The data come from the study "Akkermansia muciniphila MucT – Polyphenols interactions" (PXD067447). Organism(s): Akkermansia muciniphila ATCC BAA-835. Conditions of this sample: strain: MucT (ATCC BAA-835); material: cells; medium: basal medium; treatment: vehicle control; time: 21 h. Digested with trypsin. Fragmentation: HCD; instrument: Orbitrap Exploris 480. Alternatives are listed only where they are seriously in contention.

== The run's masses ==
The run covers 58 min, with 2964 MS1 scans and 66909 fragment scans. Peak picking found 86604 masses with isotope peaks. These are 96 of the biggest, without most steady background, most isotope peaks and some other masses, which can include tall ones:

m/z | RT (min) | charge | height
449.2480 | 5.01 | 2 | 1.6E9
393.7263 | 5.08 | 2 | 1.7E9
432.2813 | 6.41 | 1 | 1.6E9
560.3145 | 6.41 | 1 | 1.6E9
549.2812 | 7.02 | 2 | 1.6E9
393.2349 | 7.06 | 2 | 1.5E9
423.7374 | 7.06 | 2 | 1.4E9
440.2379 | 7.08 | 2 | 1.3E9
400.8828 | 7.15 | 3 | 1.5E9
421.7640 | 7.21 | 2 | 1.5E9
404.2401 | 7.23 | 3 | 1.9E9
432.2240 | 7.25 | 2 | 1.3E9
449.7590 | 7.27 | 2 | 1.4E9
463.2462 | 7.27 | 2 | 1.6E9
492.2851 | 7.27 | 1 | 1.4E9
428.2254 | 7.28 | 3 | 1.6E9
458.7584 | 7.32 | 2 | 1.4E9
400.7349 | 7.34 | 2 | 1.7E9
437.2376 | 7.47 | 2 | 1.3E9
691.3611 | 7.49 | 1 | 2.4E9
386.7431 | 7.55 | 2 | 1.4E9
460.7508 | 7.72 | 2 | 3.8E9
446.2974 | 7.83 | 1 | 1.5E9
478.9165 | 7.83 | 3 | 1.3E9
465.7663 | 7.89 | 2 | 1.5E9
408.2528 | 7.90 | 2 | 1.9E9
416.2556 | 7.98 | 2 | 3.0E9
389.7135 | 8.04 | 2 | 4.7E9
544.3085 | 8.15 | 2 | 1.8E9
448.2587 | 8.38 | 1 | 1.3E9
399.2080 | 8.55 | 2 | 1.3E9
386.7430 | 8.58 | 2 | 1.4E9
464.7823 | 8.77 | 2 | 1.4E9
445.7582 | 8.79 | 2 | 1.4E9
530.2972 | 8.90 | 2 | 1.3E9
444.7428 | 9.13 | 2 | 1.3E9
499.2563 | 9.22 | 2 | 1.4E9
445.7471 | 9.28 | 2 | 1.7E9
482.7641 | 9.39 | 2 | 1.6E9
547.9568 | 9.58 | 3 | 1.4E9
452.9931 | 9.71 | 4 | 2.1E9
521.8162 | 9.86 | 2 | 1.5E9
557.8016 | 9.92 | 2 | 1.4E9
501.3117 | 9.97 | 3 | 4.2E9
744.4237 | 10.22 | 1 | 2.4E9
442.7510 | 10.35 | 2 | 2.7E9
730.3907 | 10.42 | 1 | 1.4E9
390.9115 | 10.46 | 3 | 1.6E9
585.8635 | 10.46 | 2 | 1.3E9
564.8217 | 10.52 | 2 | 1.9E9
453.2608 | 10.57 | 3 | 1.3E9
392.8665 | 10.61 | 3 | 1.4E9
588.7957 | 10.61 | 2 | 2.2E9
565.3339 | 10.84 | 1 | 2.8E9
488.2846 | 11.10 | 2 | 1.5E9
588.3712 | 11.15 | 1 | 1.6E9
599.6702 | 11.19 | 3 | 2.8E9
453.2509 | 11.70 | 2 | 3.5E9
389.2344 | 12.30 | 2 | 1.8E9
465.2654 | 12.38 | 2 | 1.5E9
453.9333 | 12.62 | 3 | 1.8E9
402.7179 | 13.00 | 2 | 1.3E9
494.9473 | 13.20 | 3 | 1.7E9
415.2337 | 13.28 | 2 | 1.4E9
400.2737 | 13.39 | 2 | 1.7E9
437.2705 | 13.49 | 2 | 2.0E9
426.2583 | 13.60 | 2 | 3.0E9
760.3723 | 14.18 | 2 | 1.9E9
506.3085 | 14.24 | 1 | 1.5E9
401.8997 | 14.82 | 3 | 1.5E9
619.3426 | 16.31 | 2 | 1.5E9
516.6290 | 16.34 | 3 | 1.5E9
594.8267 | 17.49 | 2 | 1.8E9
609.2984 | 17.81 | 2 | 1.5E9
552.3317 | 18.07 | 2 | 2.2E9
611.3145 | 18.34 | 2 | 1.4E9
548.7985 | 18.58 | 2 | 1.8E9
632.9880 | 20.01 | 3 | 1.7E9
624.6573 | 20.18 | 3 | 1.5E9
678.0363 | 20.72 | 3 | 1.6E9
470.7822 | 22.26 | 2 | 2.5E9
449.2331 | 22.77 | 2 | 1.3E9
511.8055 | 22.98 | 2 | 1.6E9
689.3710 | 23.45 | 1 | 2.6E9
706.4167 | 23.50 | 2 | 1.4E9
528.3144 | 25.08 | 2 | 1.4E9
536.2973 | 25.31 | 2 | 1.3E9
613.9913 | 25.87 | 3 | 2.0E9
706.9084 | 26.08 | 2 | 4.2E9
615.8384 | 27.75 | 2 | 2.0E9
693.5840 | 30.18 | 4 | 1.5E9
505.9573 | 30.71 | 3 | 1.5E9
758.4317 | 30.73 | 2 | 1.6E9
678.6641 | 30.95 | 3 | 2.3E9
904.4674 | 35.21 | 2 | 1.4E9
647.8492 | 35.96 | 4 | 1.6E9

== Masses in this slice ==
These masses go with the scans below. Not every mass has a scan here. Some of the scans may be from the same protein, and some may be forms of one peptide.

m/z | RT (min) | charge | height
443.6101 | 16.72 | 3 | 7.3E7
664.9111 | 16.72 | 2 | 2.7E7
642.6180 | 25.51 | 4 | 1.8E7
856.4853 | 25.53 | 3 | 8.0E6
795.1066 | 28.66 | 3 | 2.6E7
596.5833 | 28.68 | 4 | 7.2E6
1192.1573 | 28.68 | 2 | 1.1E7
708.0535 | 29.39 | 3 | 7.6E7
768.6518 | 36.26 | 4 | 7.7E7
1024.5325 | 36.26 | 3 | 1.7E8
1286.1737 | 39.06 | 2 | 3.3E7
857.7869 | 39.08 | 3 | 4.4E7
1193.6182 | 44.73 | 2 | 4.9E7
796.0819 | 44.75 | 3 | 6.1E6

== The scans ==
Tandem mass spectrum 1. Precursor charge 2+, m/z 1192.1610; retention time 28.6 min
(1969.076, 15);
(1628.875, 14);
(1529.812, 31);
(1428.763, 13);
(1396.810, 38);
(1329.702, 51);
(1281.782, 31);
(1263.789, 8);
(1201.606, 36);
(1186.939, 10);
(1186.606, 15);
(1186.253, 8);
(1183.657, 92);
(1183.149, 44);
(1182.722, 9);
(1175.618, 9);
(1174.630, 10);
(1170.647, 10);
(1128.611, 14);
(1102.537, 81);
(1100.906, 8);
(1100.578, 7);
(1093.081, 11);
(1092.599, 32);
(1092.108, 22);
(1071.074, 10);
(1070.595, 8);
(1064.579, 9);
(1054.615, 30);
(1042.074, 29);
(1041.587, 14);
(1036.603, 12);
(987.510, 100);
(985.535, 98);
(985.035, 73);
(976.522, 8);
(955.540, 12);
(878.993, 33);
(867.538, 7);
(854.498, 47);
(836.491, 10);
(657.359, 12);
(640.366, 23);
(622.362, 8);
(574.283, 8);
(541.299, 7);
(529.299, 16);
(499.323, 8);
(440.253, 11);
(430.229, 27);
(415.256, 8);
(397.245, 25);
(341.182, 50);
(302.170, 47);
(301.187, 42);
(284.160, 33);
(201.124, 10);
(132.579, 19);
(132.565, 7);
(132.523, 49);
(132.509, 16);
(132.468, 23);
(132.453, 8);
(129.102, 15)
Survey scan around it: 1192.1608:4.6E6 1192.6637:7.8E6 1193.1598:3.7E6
Potential peptides:
#1 SITLPDKVTVKVN(deam)GSSVQVEGPK	99%
Fragment ions:
mz,ion
129.102,y1-H2O
201.124,b2
284.160,b3-H2O
301.187,y3
302.170,b3
341.182,int(PDK)
397.245,b4-H2O
415.256,b4
430.229,y4
440.253,int(PDKV)
529.299,y5
541.299,int(PDKVT)
640.366,int(PDKVTV)
657.359,y6
836.491,b8-H2O
854.498,b8
878.993,y17 2+
955.540,b9
976.522,y19-NH3 2+
985.035,y19 2+
985.535,y19 2+ isotope
987.510,y10
1036.603,b10-H2O
1041.587,y20 2+
1042.074,b20 2+
1054.615,b10
1070.595,b21 2+
1092.108,y21 2+
1102.537,y11
1182.722,b11
1183.149,prec-H2O 2+
1183.657,prec-NH3 2+
1201.606,y12
1263.789,b12-H2O
1281.782,b12
1329.702,y13
1396.810,b13
1428.763,y14
1529.812,y15
1628.875,y16
1969.076,y19

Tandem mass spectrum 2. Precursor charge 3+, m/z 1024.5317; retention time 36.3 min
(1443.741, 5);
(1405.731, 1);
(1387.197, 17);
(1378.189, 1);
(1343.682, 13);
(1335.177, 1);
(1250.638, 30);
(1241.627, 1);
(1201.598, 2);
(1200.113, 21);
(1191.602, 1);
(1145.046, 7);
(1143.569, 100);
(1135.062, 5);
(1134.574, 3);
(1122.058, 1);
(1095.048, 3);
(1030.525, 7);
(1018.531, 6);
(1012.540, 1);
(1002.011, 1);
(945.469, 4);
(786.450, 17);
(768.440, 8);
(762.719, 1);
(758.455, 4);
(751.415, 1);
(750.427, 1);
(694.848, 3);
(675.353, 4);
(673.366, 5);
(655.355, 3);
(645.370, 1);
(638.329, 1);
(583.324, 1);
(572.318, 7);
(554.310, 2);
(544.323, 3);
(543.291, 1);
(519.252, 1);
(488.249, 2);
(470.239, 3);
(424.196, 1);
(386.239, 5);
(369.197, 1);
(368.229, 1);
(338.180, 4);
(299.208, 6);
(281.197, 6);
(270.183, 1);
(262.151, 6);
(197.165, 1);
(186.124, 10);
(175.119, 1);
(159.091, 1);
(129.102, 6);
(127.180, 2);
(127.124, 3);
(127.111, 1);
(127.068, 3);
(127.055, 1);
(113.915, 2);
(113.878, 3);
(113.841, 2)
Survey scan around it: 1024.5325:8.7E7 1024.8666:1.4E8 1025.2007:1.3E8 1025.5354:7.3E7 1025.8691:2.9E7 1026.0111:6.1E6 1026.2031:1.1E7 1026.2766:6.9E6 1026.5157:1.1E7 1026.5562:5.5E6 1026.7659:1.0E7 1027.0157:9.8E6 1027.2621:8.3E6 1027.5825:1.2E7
Potential peptides:
#1 GKLSWTLPEGITATVEGNQLSVDRAGESR	99%
Fragment ions:
mz,ion
159.091,imm W
175.119,y1
186.124,b2
262.151,y2
281.197,b3-H2O
299.208,b3
338.180,y6 2+
368.229,b4-H2O
386.239,b4
488.249,int(LSWT)
519.252,y5
544.323,a5
554.310,b5-H2O
572.318,b5
645.370,a6
655.355,b6-H2O
673.366,b6
675.353,y6
694.848,y13 2+
758.455,a7
768.440,b7-H2O
786.450,b7
945.469,y18 2+
1002.011,y19 2+
1012.540,b9
1018.531,prec-H2O 3+
1030.525,y20 2+
1095.048,y21 2+
1134.574,y22-H2O 2+
1135.062,y22-NH3 2+
1143.569,y22 2+
1191.602,y23-NH3 2+
1200.113,y23 2+
1241.627,y24-H2O 2+
1250.638,y24 2+
1343.682,y25 2+
1378.189,y26-H2O 2+
1387.197,y26 2+
1405.731,b27 2+
1443.741,y27 2+

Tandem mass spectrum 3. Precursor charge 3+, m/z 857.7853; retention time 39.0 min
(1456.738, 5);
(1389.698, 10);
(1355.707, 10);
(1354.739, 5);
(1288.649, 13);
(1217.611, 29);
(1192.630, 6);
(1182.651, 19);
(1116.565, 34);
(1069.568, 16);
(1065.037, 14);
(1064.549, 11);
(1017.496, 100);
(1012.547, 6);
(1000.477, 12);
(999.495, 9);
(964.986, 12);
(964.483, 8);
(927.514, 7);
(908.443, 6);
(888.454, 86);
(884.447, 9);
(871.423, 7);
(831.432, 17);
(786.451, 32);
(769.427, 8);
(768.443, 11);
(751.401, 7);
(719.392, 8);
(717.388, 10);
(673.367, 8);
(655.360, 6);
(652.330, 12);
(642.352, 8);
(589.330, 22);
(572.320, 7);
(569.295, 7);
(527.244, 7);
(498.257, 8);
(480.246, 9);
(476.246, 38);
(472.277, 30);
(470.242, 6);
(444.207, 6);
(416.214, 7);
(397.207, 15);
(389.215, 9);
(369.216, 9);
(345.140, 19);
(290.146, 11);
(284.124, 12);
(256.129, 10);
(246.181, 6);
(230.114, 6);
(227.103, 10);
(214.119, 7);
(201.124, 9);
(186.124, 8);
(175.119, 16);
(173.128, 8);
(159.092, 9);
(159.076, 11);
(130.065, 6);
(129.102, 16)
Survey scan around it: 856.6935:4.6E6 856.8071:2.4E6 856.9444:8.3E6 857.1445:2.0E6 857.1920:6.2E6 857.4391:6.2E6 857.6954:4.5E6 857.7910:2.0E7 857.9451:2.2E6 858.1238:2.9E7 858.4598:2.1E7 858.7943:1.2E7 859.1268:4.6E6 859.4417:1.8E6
Relative to scan 2, this peptide measures about 500.24 Da lighter. Shared peaks include that scan's b2, b5, b6, b7, b9 and y1.
Potential peptides:
#1 GKLSWTLPEGITATVEGNQLSVDR	99%
Fragment ions:
mz,ion
159.092,imm W
173.128,int(LS-CO)
175.119,y1
186.124,b2
201.124,int(LS)
227.103,int(PE)
230.114,y4-NH3 2+
284.124,int(PEG)
290.146,y2
369.216,b4-NH3
389.215,y3
397.207,int(LPEG)
476.246,y4
498.257,int(PEGIT)
569.295,int(PEGITA)
572.320,b5
589.330,y5
642.352,b12 2+
655.360,b6-H2O
673.367,b6
717.388,y6
719.392,b14-H2O 2+
768.443,b7-H2O
769.427,b7-NH3
786.451,b7
831.432,y7
871.423,y8-NH3
884.447,y17-H2O 2+
888.454,y8
1000.477,y9-NH3
1012.547,b9
1017.496,y9
1069.568,b10
1116.565,y10
1182.651,b11
1217.611,y11
1288.649,y12
1354.739,b13
1389.698,y13
Probably co-isolated: TGADVTVLDNMVYGHAGALVDPEVK (3+), giving b2 159.076, y2 246.181, b4 345.140, b5 444.207, y4 472.277, y9 927.514, y12 1192.630

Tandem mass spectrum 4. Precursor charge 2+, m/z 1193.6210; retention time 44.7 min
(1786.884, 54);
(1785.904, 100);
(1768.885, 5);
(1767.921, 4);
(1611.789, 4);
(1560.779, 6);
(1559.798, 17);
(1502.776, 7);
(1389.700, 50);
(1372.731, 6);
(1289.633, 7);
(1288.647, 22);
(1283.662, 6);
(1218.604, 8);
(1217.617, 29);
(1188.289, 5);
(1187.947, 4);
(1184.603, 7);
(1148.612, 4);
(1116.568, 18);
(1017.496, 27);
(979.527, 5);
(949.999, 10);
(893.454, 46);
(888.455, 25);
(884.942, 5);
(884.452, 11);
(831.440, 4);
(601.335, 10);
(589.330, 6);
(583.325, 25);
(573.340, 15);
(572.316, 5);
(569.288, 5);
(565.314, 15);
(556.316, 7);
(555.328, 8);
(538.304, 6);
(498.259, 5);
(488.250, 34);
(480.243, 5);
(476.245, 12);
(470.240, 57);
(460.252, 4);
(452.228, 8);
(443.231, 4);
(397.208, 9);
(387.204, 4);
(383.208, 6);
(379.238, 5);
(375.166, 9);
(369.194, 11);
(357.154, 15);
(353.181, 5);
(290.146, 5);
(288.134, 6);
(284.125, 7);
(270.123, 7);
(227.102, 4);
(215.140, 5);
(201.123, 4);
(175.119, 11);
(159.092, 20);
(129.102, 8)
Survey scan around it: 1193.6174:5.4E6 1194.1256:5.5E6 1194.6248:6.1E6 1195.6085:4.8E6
Relative to scan 3, this peptide measures about 185.11 Da lighter. Recurring here: that scan's y5, y7, y8, y9, y10, y11, y12 and y13. Shifted by that mass: that scan's b5 to 387.204 (b3 here), b6 to 488.250 (b4 here), b7 to 601.335 (b5 here), b10 to 884.452 (b8 here).
Potential peptides:
#1 LSWTLPEGITATVEGNQLSVDR	99%
Fragment ions:
mz,ion
159.092,imm W
175.119,y1
201.123,b2
215.140,int(TL)
227.102,int(PE)
270.123,int(WT-H2O)
284.125,int(PEG)
288.134,int(WT)
290.146,y2
357.154,int(SWT-H2O)
369.194,b3-H2O
375.166,int(SWT)
387.204,b3
397.208,int(LPEG)
470.240,b4-H2O
476.245,y4
488.250,b4
498.259,int(PEGIT)
573.340,a5
583.325,b5-H2O
589.330,y5
601.335,b5
831.440,y7
884.452,b8
884.942,y17-NH3 2+
888.455,y8
893.454,y17 2+
949.999,y18 2+
979.527,b9-H2O
1017.496,y9
1116.568,y10
1184.603,prec-H2O 2+
1217.617,y11
1288.647,y12
1389.700,y13
1502.776,y14
1559.798,y15
1768.885,y17-NH3
1785.904,y17

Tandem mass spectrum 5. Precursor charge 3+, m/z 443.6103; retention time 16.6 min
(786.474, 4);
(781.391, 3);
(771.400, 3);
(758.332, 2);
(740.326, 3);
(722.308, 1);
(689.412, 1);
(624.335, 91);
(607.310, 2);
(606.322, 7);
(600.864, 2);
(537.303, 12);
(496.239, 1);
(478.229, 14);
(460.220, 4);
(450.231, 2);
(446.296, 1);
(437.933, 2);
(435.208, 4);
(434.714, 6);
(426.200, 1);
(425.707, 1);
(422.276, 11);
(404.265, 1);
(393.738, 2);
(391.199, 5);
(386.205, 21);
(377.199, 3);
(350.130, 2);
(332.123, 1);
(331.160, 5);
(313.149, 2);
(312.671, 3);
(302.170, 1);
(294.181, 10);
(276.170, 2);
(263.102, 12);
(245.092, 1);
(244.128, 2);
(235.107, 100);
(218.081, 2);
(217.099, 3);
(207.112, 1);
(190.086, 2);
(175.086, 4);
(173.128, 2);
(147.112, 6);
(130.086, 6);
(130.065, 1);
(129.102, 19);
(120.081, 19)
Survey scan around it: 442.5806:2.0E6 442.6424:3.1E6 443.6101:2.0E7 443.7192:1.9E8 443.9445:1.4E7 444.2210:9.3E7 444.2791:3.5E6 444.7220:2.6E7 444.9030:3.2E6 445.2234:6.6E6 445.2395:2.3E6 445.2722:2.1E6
Potential peptides:
#1 KSITLPDKVTVK	90%
Fragment ions:
mz,ion
129.102,y1-H2O
130.086,y1-NH3
147.112,y1
393.738,y7 2+
437.933,prec-NH3 3+
446.296,y4
600.864,y11 2+
689.412,y6
786.474,y7
Probably co-isolated: DFSDKFK (2+), giving b2 263.102, y2 294.181, y3 422.276, y4 537.303, y5 624.335, b6 740.326, y6 771.400

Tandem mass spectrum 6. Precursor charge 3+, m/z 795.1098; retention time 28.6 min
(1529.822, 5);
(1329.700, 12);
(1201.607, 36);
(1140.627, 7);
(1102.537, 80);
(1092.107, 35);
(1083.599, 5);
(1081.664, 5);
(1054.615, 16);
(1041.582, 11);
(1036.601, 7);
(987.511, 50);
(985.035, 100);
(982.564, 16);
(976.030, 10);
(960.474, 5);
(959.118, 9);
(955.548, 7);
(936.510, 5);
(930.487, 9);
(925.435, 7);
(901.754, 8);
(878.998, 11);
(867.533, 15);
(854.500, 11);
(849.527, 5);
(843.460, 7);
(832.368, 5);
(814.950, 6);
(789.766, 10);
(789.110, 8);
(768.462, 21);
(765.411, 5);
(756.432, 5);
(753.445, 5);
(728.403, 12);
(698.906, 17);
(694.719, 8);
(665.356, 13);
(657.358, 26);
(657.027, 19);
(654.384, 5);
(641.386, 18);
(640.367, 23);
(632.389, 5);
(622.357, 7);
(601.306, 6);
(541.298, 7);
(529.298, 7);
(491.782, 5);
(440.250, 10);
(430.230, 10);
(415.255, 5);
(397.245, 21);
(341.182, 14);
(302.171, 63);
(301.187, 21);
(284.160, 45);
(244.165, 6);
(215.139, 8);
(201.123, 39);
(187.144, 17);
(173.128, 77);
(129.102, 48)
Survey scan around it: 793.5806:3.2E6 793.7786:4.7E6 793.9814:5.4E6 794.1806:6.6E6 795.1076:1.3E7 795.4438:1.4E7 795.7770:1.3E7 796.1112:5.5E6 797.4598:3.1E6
Same neutral mass as scan 1, at another charge and at about the same time. Shared peaks include scan 1's y11, y12, y13, y15, y17 2+, y19 2+, y20 2+ and y21 2+.
Potential peptides:
#1 SITLPDKVTVKVN(deam)GSSVQVEGPK	99%
Fragment ions:
mz,ion
129.102,y1-H2O
173.128,a2
187.144,int(IT-CO)
201.123,b2
215.139,int(IT)
244.165,y2
284.160,b3-H2O
301.187,y3
302.171,b3
341.182,int(PDK)
397.245,b4-H2O
415.255,b4
430.230,y4
440.250,int(PDKV)
529.298,y5
541.298,int(PDKVT)
601.306,y12 2+
632.389,b12-H2O 2+
640.367,int(PDKVTV)
641.386,b12 2+
657.358,y6
665.356,y13 2+
694.719,y20 3+
698.906,b13 2+
728.403,y21 3+
756.432,y7
765.411,y15 2+
789.110,prec-H2O 3+
814.950,y16 2+
843.460,y8
854.500,b8
878.998,y17 2+
930.487,y9
936.510,y18 2+
955.548,b9
976.030,y19-H2O 2+
985.035,y19 2+
987.511,y10
1036.601,b10-H2O
1041.582,y20 2+
1054.615,b10
1092.107,y21 2+
1102.537,y11
1201.607,y12
1329.700,y13
1529.822,y15

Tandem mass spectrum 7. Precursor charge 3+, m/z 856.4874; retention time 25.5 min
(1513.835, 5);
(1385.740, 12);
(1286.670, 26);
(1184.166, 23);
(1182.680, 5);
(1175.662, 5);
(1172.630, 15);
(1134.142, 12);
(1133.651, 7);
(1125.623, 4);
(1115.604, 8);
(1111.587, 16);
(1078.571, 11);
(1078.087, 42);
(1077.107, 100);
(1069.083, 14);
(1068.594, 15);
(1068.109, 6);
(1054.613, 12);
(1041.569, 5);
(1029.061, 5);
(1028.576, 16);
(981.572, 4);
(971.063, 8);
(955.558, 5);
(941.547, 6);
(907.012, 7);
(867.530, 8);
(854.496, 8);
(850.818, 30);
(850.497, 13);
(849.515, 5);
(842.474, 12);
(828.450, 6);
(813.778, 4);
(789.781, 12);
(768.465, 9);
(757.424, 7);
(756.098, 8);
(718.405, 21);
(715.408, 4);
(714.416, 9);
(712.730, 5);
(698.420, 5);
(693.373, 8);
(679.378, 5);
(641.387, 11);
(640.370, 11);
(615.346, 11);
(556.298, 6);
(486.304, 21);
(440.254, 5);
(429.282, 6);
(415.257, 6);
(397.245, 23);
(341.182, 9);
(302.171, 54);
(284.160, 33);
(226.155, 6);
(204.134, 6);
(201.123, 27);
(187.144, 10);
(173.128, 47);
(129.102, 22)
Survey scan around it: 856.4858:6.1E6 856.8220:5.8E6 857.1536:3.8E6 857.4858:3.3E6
Compared with scan 6, this peptide measures about 184.13 Da heavier. The peaks in common include that scan's b2, b3, b4, b8, b9, b10 and b12 2+. Shifted by that mass, divided by the ion's charge: that scan's y11 to 1286.670 (y13 here), y12 to 1385.740 (y14 here), y12 2+ to 693.373 (y14 2+ here), y13 to 1513.835 (y15 here), y13 2+ to 757.424 (y15 2+ here).
Potential peptides:
#1 SITLPDKVTVKVNGSSVQVEGPKGK	99%
Fragment ions:
mz,ion
129.102,y1-H2O
173.128,a2
201.123,b2
204.134,y2
226.155,int(PK)
284.160,b3-H2O
302.171,b3
341.182,int(PDK)
397.245,b4-H2O
415.257,b4
429.282,y4
440.254,int(PDKV)
486.304,y5
615.346,y6
640.370,int(PDKVTV)
641.387,b12 2+
693.373,y14 2+
698.420,b13 2+
714.416,y7
718.405,b14-NH3 2+
756.098,y22 3+
757.424,y15 2+
789.781,y23 3+
842.474,y8
850.818,prec-NH3 3+
854.496,b8
907.012,y18 2+
941.547,y9
955.558,b9
971.063,y19 2+
1028.576,y10
1041.569,b20 2+
1054.613,b10
1068.594,y21-NH3 2+
1077.107,y21 2+
1115.604,y11
1133.651,y22 2+
1172.630,y12
1175.662,y23-NH3 2+
1184.166,y23 2+
1286.670,y13
1385.740,y14
1513.835,y15

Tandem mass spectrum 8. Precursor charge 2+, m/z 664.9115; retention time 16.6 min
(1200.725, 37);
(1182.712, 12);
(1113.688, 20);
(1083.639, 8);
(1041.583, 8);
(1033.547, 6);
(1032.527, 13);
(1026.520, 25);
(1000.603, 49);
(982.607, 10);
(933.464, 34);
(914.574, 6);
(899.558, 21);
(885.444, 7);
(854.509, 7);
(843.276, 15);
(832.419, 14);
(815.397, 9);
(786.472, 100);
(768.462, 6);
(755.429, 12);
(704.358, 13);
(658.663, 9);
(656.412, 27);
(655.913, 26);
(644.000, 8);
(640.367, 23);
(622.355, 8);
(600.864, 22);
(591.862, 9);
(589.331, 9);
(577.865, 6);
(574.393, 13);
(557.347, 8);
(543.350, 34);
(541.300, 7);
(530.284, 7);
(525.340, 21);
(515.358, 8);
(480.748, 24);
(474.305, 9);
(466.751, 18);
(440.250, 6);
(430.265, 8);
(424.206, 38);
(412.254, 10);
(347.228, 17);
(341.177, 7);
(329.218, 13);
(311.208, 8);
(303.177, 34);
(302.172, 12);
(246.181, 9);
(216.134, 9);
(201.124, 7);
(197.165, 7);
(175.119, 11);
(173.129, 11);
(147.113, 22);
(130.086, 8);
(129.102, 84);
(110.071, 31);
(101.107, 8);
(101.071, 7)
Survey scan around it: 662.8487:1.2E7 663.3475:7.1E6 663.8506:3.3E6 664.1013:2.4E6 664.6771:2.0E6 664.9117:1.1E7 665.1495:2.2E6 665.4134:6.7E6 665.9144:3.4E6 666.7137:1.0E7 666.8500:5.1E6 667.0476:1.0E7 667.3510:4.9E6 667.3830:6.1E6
The same neutral mass as scan 5, in a different charge state and at about the same time. Recurring here: that scan's y1, y7 and y11 2+.
Potential peptides:
#1 KSITLPDKVTVK	99%
Fragment ions:
mz,ion
101.107,a1
129.102,y1-H2O
130.086,y1-NH3
147.113,y1
173.129,int(SI-CO)
201.124,int(SI)
216.134,b2
246.181,y2
302.172,int(SIT)
311.208,b3-H2O
329.218,b3
347.228,y3
412.254,b4-H2O
430.265,b4
440.250,int(PDKV)
515.358,a5
525.340,b5-H2O
541.300,int(PDKVT)
543.350,b5
557.347,y10 2+
574.393,y5
591.862,b11 2+
600.864,y11 2+
640.367,int(PDKVTV)
755.429,b7
768.462,y7-H2O
786.472,y7
899.558,y8
1000.603,y9
1083.639,b10
1113.688,y10
1182.712,b11
1200.725,y11

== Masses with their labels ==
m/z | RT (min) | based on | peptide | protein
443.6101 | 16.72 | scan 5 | KSITLPDKVTVK | rplF
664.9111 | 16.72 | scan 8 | KSITLPDKVTVK | rplF
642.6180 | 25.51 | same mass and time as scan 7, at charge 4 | SITLPDKVTVKVNGSSVQVEGPKGK | rplF
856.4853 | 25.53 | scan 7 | SITLPDKVTVKVNGSSVQVEGPKGK | rplF
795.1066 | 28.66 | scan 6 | SITLPDKVTVKVN(deam)GSSVQVEGPK | rplF
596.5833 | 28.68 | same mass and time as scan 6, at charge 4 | SITLPDKVTVKVN(deam)GSSVQVEGPK | rplF
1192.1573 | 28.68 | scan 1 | SITLPDKVTVKVN(deam)GSSVQVEGPK | rplF
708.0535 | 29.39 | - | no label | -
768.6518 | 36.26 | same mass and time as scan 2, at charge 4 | GKLSWTLPEGITATVEGNQLSVDRAGESR | rplF
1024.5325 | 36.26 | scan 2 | GKLSWTLPEGITATVEGNQLSVDRAGESR | rplF
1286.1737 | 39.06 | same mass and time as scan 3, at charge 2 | GKLSWTLPEGITATVEGNQLSVDR | rplF
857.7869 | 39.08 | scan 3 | GKLSWTLPEGITATVEGNQLSVDR | rplF
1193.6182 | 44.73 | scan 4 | LSWTLPEGITATVEGNQLSVDR | rplF
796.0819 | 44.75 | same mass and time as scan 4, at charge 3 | LSWTLPEGITATVEGNQLSVDR | rplF

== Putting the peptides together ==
- Scans 1, 2, 3, 4, 5, 6, 7 and 8: 6 peptides of Large ribosomal subunit protein uL6 (rplF, B2UQM5). These scans cover residues 7-59 of its 179 residues.